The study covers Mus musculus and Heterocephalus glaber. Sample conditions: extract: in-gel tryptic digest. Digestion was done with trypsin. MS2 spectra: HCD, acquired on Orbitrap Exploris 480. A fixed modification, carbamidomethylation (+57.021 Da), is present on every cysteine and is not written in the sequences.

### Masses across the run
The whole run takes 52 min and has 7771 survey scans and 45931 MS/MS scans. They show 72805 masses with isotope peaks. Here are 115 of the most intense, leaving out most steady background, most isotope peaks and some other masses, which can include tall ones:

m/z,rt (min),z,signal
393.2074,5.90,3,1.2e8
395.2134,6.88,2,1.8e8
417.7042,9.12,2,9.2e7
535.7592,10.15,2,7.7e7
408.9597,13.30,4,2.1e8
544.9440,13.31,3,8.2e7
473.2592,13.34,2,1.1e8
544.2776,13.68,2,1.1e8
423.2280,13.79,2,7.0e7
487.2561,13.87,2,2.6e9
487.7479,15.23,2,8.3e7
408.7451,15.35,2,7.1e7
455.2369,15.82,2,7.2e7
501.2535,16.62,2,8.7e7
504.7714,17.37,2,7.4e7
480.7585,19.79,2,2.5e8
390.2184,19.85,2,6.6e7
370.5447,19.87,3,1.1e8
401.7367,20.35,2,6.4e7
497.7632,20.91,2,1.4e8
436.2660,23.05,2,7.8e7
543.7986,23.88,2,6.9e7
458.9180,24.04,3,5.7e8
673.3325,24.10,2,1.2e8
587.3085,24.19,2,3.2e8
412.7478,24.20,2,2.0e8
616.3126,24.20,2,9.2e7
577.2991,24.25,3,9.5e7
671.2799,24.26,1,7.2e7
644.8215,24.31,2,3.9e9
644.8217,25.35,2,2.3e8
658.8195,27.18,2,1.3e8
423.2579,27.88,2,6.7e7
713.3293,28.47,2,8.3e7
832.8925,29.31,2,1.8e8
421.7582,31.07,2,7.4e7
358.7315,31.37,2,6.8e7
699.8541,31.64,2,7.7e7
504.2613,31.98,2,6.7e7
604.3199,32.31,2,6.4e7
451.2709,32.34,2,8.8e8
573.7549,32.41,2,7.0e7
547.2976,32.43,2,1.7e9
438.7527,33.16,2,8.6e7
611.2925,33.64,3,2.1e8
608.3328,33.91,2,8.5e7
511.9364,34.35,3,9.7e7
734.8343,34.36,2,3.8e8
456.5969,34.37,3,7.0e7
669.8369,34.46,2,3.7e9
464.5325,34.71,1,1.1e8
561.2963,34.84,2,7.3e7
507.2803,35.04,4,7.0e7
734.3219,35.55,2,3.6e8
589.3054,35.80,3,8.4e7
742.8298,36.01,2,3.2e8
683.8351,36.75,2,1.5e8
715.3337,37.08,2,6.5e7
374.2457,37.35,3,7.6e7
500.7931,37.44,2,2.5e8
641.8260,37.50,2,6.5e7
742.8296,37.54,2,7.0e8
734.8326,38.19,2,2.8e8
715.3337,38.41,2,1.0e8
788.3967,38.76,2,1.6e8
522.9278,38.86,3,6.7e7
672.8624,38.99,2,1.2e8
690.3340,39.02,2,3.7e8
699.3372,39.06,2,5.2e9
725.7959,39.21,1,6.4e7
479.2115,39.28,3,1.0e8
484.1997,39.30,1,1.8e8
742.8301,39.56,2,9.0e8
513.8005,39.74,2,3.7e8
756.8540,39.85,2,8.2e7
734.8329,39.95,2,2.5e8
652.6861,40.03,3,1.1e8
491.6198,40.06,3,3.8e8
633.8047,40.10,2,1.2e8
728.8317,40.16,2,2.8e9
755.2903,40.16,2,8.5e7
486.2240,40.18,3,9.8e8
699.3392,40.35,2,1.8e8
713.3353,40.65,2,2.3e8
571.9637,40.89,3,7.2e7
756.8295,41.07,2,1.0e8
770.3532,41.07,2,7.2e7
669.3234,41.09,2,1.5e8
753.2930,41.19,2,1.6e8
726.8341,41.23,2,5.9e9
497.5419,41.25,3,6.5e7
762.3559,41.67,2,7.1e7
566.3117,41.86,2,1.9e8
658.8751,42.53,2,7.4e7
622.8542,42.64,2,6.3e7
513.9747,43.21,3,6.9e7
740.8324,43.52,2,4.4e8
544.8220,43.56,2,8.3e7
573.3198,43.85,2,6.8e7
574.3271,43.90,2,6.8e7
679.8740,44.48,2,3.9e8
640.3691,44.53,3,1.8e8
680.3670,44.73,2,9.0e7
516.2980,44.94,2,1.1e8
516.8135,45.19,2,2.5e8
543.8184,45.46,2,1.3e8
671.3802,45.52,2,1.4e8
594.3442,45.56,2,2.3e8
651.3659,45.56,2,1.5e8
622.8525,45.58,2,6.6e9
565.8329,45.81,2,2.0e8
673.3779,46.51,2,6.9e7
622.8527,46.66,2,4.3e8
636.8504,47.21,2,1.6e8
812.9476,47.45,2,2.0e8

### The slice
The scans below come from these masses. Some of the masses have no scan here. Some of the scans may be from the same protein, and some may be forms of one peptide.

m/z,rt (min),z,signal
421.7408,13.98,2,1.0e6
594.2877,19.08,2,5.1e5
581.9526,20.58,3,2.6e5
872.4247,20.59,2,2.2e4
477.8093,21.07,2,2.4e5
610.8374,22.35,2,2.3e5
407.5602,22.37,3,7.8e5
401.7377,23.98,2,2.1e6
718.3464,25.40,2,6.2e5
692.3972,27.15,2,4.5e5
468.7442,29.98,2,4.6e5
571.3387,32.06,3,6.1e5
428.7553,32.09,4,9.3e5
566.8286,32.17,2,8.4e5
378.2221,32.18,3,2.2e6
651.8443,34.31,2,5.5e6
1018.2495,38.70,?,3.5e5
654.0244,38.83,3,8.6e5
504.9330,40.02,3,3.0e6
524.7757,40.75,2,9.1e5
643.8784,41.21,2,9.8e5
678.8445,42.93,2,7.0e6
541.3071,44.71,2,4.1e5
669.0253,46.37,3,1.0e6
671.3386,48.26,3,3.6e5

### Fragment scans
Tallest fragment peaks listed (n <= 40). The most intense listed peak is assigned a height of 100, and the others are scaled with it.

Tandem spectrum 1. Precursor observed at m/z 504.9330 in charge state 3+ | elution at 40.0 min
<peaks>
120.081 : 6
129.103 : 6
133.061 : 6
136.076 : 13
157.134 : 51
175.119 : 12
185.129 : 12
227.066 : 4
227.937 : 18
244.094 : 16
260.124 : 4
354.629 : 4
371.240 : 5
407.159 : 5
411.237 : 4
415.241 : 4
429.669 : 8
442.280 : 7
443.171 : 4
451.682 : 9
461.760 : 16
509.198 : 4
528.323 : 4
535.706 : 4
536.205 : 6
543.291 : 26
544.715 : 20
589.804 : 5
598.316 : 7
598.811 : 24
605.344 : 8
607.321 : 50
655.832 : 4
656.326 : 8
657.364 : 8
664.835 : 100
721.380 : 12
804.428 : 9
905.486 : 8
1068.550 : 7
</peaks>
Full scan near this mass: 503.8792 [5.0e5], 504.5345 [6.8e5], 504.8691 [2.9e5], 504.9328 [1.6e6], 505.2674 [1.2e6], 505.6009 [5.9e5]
What each peak is: imm(F) at 120.081, imm(Y) at 136.076, a2+ at 157.134, y1+ at 175.119, b2+ at 185.129, internal DQ at 244.094, internal LTR at 371.240, internal DQY at 407.159, y6++ at 411.237, y3-NH3+ at 415.241, y7++ at 461.760, y4-NH3+ at 528.323, y8++ at 543.291, y9-H2O++ at 598.316, y9-NH3++ at 598.811, y9++ at 607.321, y10-H2O++ at 655.832, y10-NH3++ at 656.326, y5-NH3+ at 657.364, y10++ at 664.835, y11++ at 721.380, y7-NH3+ at 905.486, y8-NH3+ at 1068.550
Suggested sequence: ALDQYTFELTRR
Confidence in the match: 0.99
Not ruled out: none in contention
Protein: Vitamin D-binding protein (GW7_21108, G5BE53, Heterocephalus glaber)

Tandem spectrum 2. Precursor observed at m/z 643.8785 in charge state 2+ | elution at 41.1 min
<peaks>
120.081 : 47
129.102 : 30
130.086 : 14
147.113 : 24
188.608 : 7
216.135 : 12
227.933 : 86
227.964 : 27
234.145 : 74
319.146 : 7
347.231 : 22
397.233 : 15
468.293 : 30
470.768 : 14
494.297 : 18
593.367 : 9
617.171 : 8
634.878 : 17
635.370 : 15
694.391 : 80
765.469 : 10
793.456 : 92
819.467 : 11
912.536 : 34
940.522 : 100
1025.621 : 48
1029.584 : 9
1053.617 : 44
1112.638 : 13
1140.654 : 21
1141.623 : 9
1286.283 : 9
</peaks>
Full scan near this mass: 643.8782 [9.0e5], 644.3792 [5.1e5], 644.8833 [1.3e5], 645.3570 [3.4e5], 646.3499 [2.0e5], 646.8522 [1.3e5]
What each peak is: imm(F) at 120.081, y1-H2O+ at 129.102, y1-NH3+ at 130.086, y1+ at 147.113, y2-H2O+ at 216.135, y2+ at 234.145, y3+ at 347.231, b7++ at 397.233, b4+ at 468.293, b8++ at 470.768, y4+ at 494.297, y5+ at 593.367, parent-H2O++ at 634.878, parent-NH3++ at 635.370, b6+ at 694.391, b7+ at 793.456, y7+ at 819.467, a8+ at 912.536, b8+ at 940.522, a9+ at 1025.621, y9+ at 1029.584, b9+ at 1053.617, y10-H2O+ at 1112.638, b10+ at 1140.654
Suggested sequence: RTPIPEVFLSK
Confidence in the match: 0.99
Not ruled out: none in contention
Protein: Vitamin D-binding protein (GW7_21108, G5BE53, Heterocephalus glaber)

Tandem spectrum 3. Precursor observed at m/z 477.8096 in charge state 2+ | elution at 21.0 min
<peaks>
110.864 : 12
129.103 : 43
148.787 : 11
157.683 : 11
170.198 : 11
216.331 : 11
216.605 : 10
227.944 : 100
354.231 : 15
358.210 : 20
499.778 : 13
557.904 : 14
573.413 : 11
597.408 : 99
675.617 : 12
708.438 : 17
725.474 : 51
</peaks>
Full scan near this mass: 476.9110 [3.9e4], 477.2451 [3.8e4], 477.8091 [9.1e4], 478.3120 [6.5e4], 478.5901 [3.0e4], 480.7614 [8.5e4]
What each peak is: b3+ at 358.210, y5+ at 597.408, y6-NH3+ at 708.438, y6+ at 725.474
Suggested sequence: TKQPVIIR
Confidence in the match: 0.65
Not ruled out: anything else (prob. 0.35)
Protein: Isoleucine--tRNA ligase, mitochondrial (Iars2, A0AAX6RWD2, Heterocephalus glaber), if the peptide is right

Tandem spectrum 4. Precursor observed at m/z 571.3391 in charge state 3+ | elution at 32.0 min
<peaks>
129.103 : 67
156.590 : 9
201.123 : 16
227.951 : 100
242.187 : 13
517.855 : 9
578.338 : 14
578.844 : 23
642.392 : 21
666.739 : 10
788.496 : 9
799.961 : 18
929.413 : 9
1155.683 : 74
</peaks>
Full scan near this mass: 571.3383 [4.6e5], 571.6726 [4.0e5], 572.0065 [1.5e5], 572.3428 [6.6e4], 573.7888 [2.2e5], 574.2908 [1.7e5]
What each peak is: y1-H2O+ at 129.103, b2+ at 201.123, y11++ at 578.338, y12++ at 642.392, y7+ at 788.496, y15++ at 799.961, y11+ at 1155.683
Suggested sequence: ISDIKPAAQEALKTVK
Confidence in the match: 0.90
Not ruled out: none in contention
Protein: Isoleucine--tRNA ligase, mitochondrial (Iars2, A0AAX6RWD2, Heterocephalus glaber)

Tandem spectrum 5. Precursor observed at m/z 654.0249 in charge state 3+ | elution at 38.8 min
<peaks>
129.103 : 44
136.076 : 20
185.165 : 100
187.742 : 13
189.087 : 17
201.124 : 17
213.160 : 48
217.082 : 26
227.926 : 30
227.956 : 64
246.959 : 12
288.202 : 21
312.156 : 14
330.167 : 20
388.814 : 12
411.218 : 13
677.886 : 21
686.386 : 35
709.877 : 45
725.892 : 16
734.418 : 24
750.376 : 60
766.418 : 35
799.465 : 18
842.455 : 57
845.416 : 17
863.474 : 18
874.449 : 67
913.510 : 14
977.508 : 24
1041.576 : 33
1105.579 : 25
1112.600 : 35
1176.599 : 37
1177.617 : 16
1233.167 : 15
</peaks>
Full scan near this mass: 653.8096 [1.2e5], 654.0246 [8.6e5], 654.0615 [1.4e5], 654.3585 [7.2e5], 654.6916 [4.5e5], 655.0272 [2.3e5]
What each peak is: a2+ at 185.165, internal SE-CO at 189.087, internal LS at 201.124, b2+ at 213.160, internal SE at 217.082, y2+ at 288.202, internal LSE-H2O at 312.156, internal LSE at 330.167, b4-H2O+ at 411.218, y6-CH4SO+ at 686.386, y13++ at 709.877, y14-CH4SO++ at 734.418, y6+ at 750.376, y14++ at 766.418, y7-CH4SO+ at 799.465, y16-CH4SO++ at 842.455, y7+ at 863.474, y16++ at 874.449, y8-CH4SO+ at 913.510, y8+ at 977.508, y9-CH4SO+ at 1041.576, y9+ at 1105.579, y10-CH4SO+ at 1112.600, y10+ at 1176.599
Suggested sequence: VLSELGGKAQNLSVM(+15.99)EIR
Confidence in the match: 0.99
Not ruled out: none in contention
Protein: Isoleucine--tRNA ligase, mitochondrial (Iars2, A0AAX6RWD2, Heterocephalus glaber)

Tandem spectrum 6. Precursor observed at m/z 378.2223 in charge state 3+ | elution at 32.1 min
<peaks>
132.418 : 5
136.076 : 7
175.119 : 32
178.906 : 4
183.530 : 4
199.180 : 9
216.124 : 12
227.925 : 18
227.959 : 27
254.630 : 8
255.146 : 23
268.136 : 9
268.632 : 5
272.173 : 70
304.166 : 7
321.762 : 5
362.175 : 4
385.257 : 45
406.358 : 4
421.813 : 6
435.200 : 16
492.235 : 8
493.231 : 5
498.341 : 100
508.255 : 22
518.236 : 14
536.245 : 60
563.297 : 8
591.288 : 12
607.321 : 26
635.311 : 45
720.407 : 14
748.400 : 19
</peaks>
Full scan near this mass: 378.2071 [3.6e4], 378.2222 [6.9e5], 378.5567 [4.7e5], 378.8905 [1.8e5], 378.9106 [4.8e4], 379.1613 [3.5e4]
What each peak is: imm(Y) at 136.076, y1+ at 175.119, y2-NH3+ at 255.146, y2+ at 272.173, y3+ at 385.257, b3+ at 435.200, y4+ at 498.341, a4+ at 508.255, b4-H2O+ at 518.236, b4+ at 536.245, a5+ at 607.321, b5+ at 635.311, a6+ at 720.407, b6+ at 748.400
Suggested sequence: YRDTVLLPR
Confidence in the match: 0.99
Not ruled out: none in contention
Protein: Isoleucine--tRNA ligase, mitochondrial (Iars2, A0AAX6RWD2, Heterocephalus glaber)

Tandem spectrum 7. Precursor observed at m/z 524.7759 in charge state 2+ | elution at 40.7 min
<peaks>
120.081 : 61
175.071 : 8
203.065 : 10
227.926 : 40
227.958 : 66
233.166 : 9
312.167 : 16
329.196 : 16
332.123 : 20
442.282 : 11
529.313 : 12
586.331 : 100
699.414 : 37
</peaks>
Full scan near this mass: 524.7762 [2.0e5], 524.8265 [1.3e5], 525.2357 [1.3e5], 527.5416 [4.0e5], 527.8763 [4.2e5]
What each peak is: imm(F) at 120.081, a2+ at 175.071, b2+ at 203.065, y3-NH3+ at 312.167, y3+ at 329.196, b3-H2O+ at 332.123, y4+ at 442.282, y5+ at 529.313, y6+ at 586.331, y7+ at 699.414
Suggested sequence: DSFLGSIPGR
Confidence in the match: 0.99
Not ruled out: none in contention
Protein: Isoleucine--tRNA ligase, mitochondrial (Iars2, A0AAX6RWD2, Heterocephalus glaber)

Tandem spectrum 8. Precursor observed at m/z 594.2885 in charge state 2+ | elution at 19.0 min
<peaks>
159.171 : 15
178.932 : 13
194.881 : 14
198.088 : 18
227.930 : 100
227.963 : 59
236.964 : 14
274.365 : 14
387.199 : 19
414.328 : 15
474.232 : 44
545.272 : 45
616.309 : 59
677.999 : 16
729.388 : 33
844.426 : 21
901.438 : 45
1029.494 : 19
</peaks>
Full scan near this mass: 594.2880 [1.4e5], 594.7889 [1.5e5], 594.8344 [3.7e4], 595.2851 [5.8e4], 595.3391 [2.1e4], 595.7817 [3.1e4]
What each peak is: b3-H2O+ at 198.088, y3+ at 387.199, y4+ at 474.232, y5+ at 545.272, y6+ at 616.309, y7+ at 729.388, y8+ at 844.426, y9+ at 901.438, y11+ at 1029.494
Suggested sequence: ASGAGDLAASPDR
Confidence in the match: 0.99
Not ruled out: none in contention
Protein: Isoleucine--tRNA ligase, mitochondrial (Iars2, A0AAX6RWD2, Heterocephalus glaber)

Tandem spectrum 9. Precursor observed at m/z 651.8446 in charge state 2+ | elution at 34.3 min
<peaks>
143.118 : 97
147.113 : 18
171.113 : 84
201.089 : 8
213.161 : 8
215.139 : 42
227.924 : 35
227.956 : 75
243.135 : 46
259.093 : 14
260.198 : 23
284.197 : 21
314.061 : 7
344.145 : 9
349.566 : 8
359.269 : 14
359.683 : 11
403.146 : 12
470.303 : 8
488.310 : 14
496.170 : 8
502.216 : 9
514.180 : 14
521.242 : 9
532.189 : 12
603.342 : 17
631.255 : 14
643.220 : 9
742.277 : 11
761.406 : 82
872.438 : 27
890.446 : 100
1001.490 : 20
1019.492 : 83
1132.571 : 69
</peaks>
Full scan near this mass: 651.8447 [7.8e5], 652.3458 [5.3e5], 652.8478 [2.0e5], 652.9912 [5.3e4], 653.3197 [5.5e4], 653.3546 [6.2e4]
What each peak is: a2+ at 143.118, y1+ at 147.113, b2+ at 171.113, internal VL at 213.161, internal LE-CO at 215.139, internal LE at 243.135, internal EE at 259.093, y2+ at 260.198, b3+ at 284.197, internal DEV at 344.145, y3+ at 359.269, internal EGTD at 403.146, y4-H2O+ at 470.303, y4+ at 488.310, y5+ at 603.342, y7+ at 761.406, y8-H2O+ at 872.438, y8+ at 890.446, y9-H2O+ at 1001.490, y9+ at 1019.492, y10+ at 1132.571
Suggested sequence: AVLEEGTDEVIK
Confidence in the match: 0.99
Not ruled out: none in contention
Protein: Isoleucine--tRNA ligase, mitochondrial (Iars2, A0AAX6RWD2, Heterocephalus glaber)

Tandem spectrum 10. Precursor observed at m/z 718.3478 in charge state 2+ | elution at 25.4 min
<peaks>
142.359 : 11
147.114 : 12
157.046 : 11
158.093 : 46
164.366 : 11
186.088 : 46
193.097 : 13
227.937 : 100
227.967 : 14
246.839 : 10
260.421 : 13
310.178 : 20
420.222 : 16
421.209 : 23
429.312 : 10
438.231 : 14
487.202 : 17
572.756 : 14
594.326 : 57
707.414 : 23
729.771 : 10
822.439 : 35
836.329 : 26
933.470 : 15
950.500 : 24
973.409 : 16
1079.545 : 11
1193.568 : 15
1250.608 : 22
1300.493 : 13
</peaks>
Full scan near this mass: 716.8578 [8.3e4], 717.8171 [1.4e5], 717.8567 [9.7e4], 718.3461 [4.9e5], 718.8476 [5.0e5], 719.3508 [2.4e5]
What each peak is: y1+ at 147.114, a2+ at 158.093, b2+ at 186.088, y2+ at 310.178, y3-NH3+ at 421.209, y5+ at 594.326, y6+ at 707.414, y7+ at 822.439, y8-NH3+ at 933.470, y8+ at 950.500, y9+ at 1079.545, y11+ at 1250.608
Suggested sequence: NAGNEQDLGVQYK
Confidence in the match: 0.99
Not ruled out: none in contention
Protein: Catenin alpha-1 (GW7_21300, G5AZ65, Heterocephalus glaber)

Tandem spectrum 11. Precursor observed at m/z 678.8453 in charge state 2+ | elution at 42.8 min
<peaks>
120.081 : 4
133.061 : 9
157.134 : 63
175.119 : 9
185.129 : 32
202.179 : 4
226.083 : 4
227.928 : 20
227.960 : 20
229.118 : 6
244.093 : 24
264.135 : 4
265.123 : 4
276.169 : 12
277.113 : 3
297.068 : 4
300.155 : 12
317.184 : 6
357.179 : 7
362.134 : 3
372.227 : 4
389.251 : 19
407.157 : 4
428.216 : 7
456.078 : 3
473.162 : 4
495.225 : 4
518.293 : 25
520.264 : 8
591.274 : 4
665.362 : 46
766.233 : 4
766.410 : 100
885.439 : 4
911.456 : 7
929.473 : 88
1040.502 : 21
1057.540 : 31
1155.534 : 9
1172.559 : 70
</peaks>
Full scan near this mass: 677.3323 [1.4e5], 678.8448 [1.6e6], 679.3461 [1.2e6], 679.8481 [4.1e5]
What each peak is: imm(F) at 120.081, a2+ at 157.134, y1+ at 175.119, b2+ at 185.129, internal LD at 229.118, internal DQ at 244.093, y2+ at 276.169, b3+ at 300.155, internal LDQ at 357.179, y3-NH3+ at 372.227, y3+ at 389.251, internal DQY at 407.157, b4+ at 428.216, y4+ at 518.293, y8-H2O++ at 520.264, b5+ at 591.274, y5+ at 665.362, y6+ at 766.410, y7-H2O+ at 911.456, y7+ at 929.473, y8-NH3+ at 1040.502, y8+ at 1057.540, y9-NH3+ at 1155.534, y9+ at 1172.559
Suggested sequence: ALDQYTFELTR
Confidence in the match: 0.99
Not ruled out: none in contention
Protein: Vitamin D-binding protein (GW7_21108, G5BE53, Heterocephalus glaber)

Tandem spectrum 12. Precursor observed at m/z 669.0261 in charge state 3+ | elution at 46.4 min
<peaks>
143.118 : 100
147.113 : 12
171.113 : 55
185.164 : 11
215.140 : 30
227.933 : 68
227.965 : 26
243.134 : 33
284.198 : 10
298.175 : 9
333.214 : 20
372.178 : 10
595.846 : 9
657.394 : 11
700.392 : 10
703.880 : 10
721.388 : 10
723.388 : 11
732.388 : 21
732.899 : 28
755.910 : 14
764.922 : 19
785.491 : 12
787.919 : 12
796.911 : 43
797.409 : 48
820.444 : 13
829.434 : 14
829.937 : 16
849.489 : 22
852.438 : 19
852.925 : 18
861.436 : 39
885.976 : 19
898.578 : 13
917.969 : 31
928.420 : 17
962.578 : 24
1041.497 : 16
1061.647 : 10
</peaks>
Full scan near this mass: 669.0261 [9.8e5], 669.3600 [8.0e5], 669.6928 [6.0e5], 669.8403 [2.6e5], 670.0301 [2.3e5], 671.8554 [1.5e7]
Compared with scan 9, this peptide measures about 702.38 Da heavier. The peaks in common include that scan's b2+, b3+ and y1+. Shifted by that mass: that scan's y2+ to 962.578 (y8+ here), y3+ to 1061.647 (y9+ here).
What each peak is: a2+ at 143.118, y1+ at 147.113, b2+ at 171.113, internal LE-CO at 215.140, internal LE at 243.134, b3+ at 284.198, y3+ at 333.214, internal LEE at 372.178, y10++ at 595.846, y6-CH4SO+ at 657.394, y13-CH4SO++ at 700.392, y12++ at 703.880, y6+ at 721.388, y13-H2O++ at 723.388, y13++ at 732.388, y7-CH4SO+ at 785.491, y14-H2O++ at 787.919, y14++ at 796.911, y14++ 13C at 797.409, y15-CH4SO++ at 829.434, y15-CH4SO++ 13C at 829.937, y7+ at 849.489, y15-H2O++ at 852.438, y15-NH3++ at 852.925, y15++ at 861.436, y16-CH4SO++ at 885.976, y8-CH4SO+ at 898.578, y16++ at 917.969, y8+ at 962.578, y9+ at 1061.647
Suggested sequence: AVLEEGTDEVIKM(+15.99)LQSVK
Confidence in the match: 0.99
Not ruled out: none in contention
Protein: Isoleucine--tRNA ligase, mitochondrial (Iars2, A0AAX6RWD2, Heterocephalus glaber)

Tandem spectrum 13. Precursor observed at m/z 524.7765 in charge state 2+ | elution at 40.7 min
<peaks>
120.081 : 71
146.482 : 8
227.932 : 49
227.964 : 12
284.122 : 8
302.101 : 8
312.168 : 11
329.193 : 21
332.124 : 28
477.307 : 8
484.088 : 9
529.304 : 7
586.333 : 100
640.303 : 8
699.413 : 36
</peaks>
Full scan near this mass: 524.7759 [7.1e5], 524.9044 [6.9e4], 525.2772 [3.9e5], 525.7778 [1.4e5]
Same precursor as scan 7 and at about the same time. Shared peaks include that scan's y3+, y5+, y6+ and y7+.
What each peak is: imm(F) at 120.081, y3-NH3+ at 312.168, y3+ at 329.193, b3-H2O+ at 332.124, y5+ at 529.304, y6+ at 586.333, y7+ at 699.413
Suggested sequence: DSFLGSIPGR
Confidence in the match: 0.90
Not ruled out: none in contention
Protein: Isoleucine--tRNA ligase, mitochondrial (Iars2, A0AAX6RWD2, Heterocephalus glaber)

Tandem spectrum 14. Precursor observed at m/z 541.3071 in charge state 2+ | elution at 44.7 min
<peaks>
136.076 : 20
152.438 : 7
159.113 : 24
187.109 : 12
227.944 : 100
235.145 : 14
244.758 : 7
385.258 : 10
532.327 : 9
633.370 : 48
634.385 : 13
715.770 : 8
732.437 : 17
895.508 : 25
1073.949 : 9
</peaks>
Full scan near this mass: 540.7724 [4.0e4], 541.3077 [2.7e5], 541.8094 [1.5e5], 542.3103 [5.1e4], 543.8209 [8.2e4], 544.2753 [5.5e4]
What each peak is: imm(Y) at 136.076, a2+ at 159.113, b2+ at 187.109, y3+ at 385.258, y4+ at 532.327, y5+ at 633.370, y6+ at 732.437, y7+ at 895.508
Suggested sequence: SVYVTFPLR
Confidence in the match: 0.99
Not ruled out: none in contention
Protein: Isoleucine--tRNA ligase, mitochondrial (Iars2, A0AAX6RWD2, Heterocephalus glaber)

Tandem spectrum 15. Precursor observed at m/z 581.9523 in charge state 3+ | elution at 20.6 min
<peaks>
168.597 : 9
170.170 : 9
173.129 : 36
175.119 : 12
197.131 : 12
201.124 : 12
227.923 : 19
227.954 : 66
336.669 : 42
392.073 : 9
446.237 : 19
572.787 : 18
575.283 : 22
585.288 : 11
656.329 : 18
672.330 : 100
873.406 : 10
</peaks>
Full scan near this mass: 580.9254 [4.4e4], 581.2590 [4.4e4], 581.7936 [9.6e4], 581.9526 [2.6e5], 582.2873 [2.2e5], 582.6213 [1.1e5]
What each peak is: a2+ at 173.129, y1+ at 175.119, b2+ at 201.124, y6++ at 336.669, y4+ at 446.237, y5+ at 575.283, b11++ at 585.288, internal PKEETA at 656.329, y6+ at 672.330
Suggested sequence: SLPKEETASEPEEAAR
Confidence in the match: 0.90
Not ruled out: none in contention

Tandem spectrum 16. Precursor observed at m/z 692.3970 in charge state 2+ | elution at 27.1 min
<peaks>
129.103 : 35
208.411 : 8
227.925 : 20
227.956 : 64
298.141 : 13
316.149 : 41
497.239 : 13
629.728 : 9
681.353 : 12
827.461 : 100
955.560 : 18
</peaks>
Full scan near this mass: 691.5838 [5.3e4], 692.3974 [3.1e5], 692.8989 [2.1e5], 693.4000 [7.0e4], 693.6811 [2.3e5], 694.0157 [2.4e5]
What each peak is: y1-H2O+ at 129.103, b3-H2O+ at 298.141, b3+ at 316.149, internal PAAQE at 497.239, y8+ at 827.461, y9+ at 955.560
Suggested sequence: ISDIKPAAQEALK
Confidence in the match: 0.90
Not ruled out: none in contention
Protein: Isoleucine--tRNA ligase, mitochondrial (Iars2, A0AAX6RWD2, Heterocephalus glaber)

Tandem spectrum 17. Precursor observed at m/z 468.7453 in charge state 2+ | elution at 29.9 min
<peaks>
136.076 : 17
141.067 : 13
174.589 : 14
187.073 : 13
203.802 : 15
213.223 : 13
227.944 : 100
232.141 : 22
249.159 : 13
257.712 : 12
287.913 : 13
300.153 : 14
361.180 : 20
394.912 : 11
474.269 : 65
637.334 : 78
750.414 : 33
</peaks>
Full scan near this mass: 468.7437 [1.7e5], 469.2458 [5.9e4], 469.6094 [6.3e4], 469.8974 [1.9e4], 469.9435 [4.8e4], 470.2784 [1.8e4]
What each peak is: imm(Y) at 136.076, b2+ at 187.073, y2+ at 232.141, b3+ at 300.153, y3+ at 361.180, y4+ at 474.269, y5+ at 637.334, y6+ at 750.414
Suggested sequence: ADLYLEGR
Confidence in the match: 0.99
Not ruled out: none in contention
Protein: Isoleucine--tRNA ligase, mitochondrial (Iars2, A0AAX6RWD2, Heterocephalus glaber)

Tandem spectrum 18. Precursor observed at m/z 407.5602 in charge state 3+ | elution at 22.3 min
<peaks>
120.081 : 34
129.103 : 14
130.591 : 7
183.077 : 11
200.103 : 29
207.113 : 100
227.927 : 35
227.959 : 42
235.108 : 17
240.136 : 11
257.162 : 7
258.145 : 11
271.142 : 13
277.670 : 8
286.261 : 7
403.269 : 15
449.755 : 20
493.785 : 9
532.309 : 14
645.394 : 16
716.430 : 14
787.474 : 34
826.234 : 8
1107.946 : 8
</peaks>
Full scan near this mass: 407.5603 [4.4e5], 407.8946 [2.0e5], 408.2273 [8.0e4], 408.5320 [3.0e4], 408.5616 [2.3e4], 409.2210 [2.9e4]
What each peak is: imm(F) at 120.081, y1-H2O+ at 129.103, internal AQ at 200.103, a2+ at 207.113, b2+ at 235.108, y2-H2O+ at 257.162, y2-NH3+ at 258.145, internal AQA at 271.142, y3+ at 403.269, y8-NH3++ at 449.755, y9++ at 493.785, y4+ at 532.309, y5+ at 645.394, y6+ at 716.430, y7+ at 787.474
Suggested sequence: SFAQAAIEKQK
Confidence in the match: 0.99
Not ruled out: none in contention
Protein: Isoleucine--tRNA ligase, mitochondrial (Iars2, A0AAX6RWD2, Heterocephalus glaber)

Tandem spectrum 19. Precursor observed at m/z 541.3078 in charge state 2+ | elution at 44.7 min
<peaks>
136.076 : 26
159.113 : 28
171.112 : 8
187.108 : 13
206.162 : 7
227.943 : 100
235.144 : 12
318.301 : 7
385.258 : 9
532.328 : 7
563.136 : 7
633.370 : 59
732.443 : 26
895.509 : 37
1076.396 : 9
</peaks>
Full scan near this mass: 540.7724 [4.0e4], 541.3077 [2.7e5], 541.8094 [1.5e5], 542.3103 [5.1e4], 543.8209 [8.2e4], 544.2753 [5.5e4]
The same precursor as scan 14 and at about the same time. The peaks in common include scan 14's b2+, y3+, y4+, y5+, y6+ and y7+.
What each peak is: imm(Y) at 136.076, a2+ at 159.113, b2+ at 187.108, y3+ at 385.258, y4+ at 532.328, y5+ at 633.370, y6+ at 732.443, y7+ at 895.509
Suggested sequence: SVYVTFPLR
Confidence in the match: 0.99
Not ruled out: none in contention
Protein: Isoleucine--tRNA ligase, mitochondrial (Iars2, A0AAX6RWD2, Heterocephalus glaber)

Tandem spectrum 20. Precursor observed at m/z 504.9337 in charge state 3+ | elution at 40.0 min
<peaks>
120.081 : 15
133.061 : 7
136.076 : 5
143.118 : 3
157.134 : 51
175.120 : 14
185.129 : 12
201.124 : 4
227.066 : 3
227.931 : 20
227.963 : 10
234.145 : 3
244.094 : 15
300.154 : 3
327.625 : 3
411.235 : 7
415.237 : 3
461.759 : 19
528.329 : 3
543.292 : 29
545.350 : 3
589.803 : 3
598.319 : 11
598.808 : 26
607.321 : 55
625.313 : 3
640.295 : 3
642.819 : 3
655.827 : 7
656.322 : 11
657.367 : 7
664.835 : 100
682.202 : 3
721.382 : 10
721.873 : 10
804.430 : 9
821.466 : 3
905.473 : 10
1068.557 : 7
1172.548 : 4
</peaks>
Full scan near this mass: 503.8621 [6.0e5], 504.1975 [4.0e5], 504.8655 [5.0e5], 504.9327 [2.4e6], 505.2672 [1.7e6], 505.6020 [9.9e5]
The same precursor as scan 1 and at about the same time. The peaks in common include scan 1's b2+, y1+, y6++, y7++, y8++, y9++, y10++ and y11++.
What each peak is: imm(F) at 120.081, imm(Y) at 136.076, a2+ at 157.134, y1+ at 175.120, b2+ at 185.129, internal DQ at 244.094, b3+ at 300.154, y6++ at 411.235, y3-NH3+ at 415.237, y7++ at 461.759, y4-NH3+ at 528.329, y8++ at 543.292, y4+ at 545.350, y9-H2O++ at 598.319, y9-NH3++ at 598.808, y9++ at 607.321, y10-H2O++ at 655.827, y10-NH3++ at 656.322, y5-NH3+ at 657.367, y10++ at 664.835, y11++ at 721.382, y6-NH3+ at 804.430, y6+ at 821.466, y8-NH3+ at 1068.557
Suggested sequence: ALDQYTFELTRR
Confidence in the match: 0.99
Not ruled out: none in contention
Protein: Vitamin D-binding protein (GW7_21108, G5BE53, Heterocephalus glaber)

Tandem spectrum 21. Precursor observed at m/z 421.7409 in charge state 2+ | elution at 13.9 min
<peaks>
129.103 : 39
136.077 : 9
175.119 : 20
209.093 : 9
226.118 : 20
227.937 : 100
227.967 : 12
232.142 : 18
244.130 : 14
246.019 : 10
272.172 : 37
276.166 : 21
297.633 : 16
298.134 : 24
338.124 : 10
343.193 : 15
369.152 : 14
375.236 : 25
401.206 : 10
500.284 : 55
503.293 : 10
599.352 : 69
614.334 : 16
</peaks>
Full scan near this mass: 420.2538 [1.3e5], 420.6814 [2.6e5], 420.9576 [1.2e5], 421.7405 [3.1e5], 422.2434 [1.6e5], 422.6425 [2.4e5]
What each peak is: y1+ at 175.119, b2-H2O+ at 226.118, b2+ at 244.130, y2+ at 272.172, y4+ at 500.284, y5+ at 599.352
Suggested sequence: KDVEVPR
Confidence in the match: 0.75
Not ruled out: anything else (prob. 0.25)
Protein: Microtubule-associated tumor suppressor candidate 2 isoform X1 (Mtus2, A0AAX6R6R4, Heterocephalus glaber), if the peptide is right

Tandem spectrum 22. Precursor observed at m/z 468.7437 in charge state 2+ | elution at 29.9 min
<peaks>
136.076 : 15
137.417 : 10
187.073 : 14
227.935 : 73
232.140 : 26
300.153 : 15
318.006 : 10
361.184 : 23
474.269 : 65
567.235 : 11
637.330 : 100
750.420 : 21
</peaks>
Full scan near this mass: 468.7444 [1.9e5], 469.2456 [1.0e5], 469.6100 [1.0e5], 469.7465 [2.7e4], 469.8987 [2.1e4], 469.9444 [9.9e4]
The same precursor as scan 17 and at about the same time. Recurring here: scan 17's b2+, b3+, y2+, y3+, y4+, y5+ and y6+.
What each peak is: imm(Y) at 136.076, b2+ at 187.073, y2+ at 232.140, b3+ at 300.153, y3+ at 361.184, y4+ at 474.269, y5+ at 637.330, y6+ at 750.420
Suggested sequence: ADLYLEGR
Confidence in the match: 0.99
Not ruled out: none in contention
Protein: Isoleucine--tRNA ligase, mitochondrial (Iars2, A0AAX6RWD2, Heterocephalus glaber)

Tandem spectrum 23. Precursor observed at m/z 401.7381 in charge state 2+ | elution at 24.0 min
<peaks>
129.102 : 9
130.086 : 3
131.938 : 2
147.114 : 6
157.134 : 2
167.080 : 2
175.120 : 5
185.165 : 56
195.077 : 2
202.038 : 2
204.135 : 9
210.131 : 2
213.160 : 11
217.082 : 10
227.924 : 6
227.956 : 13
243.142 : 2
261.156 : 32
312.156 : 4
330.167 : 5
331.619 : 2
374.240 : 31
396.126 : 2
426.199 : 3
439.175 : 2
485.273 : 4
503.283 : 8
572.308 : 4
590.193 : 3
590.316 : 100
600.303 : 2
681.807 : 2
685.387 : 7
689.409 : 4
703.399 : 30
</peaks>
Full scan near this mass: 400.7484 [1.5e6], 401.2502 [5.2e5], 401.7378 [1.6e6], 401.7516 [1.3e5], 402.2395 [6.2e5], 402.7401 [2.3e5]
What each peak is: y1-H2O+ at 129.102, y1-NH3+ at 130.086, y1+ at 147.114, a2+ at 185.165, y2+ at 204.135, b2+ at 213.160, internal SE at 217.082, y5-H2O++ at 243.142, y3+ at 261.156, internal LSE-H2O at 312.156, internal LSE at 330.167, y4+ at 374.240, y5-H2O+ at 485.273, y5+ at 503.283, y6-H2O+ at 572.308, y6+ at 590.316, y7-H2O+ at 685.387, y7+ at 703.399
Suggested sequence: VLSELGGK
Confidence in the match: 0.99
Not ruled out: none in contention
Protein: Isoleucine--tRNA ligase, mitochondrial (Iars2, A0AAX6RWD2, Heterocephalus glaber)

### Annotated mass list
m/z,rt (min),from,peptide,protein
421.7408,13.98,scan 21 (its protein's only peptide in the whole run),KDVEVPR (uncertain),"Mtus2, if the peptide is right (rests on one peptide)"
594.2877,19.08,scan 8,ASGAGDLAASPDR,Iars2
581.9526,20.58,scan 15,SLPKEETASEPEEAAR,-
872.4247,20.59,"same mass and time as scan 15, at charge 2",SLPKEETASEPEEAAR,-
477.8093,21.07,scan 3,TKQPVIIR (uncertain),"Iars2, if the peptide is right"
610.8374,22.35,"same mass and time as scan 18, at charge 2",SFAQAAIEKQK,Iars2
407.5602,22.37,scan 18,SFAQAAIEKQK,Iars2
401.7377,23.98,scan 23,VLSELGGK,Iars2
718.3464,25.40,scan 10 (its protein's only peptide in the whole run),NAGNEQDLGVQYK,Catenin alpha-1 (G5AZ65) (rests on one peptide)
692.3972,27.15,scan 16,ISDIKPAAQEALK,Iars2
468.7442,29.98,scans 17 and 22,ADLYLEGR,Iars2
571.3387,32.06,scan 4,ISDIKPAAQEALKTVK,Iars2
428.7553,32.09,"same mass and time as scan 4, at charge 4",ISDIKPAAQEALKTVK,Iars2
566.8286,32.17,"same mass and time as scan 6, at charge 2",YRDTVLLPR,Iars2
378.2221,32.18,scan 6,YRDTVLLPR,Iars2
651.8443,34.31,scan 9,AVLEEGTDEVIK,Iars2
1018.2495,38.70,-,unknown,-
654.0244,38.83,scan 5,VLSELGGKAQNLSVM(+15.99)EIR,Iars2
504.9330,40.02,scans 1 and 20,ALDQYTFELTRR,Vitamin D-binding protein (G5BE53)
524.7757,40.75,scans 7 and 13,DSFLGSIPGR,Iars2
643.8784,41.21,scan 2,RTPIPEVFLSK,Vitamin D-binding protein (G5BE53)
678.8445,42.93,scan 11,ALDQYTFELTR,Vitamin D-binding protein (G5BE53)
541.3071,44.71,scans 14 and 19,SVYVTFPLR,Iars2
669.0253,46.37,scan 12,AVLEEGTDEVIKM(+15.99)LQSVK,Iars2
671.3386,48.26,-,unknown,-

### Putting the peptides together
- Scans 1, 2, 11 and 20: 3 peptides of Vitamin D-binding protein (GW7_21108, G5BE53, Heterocephalus glaber). These scans cover residues 342-363 of its 499 residues.
- Scans 4, 5, 6, 7, 8, 9, 12, 13, 14, 16, 17, 18, 19, 22 and 23: 12 peptides of Isoleucine--tRNA ligase, mitochondrial (Iars2, A0AAX6RWD2, Heterocephalus glaber). These scans cover residues 36-48, 51-59, 155-172, 177-187, 259-267, 439-456, 490-505, 623-630 and 892-901 of its 1017 residues. Scan 3 may belong here too.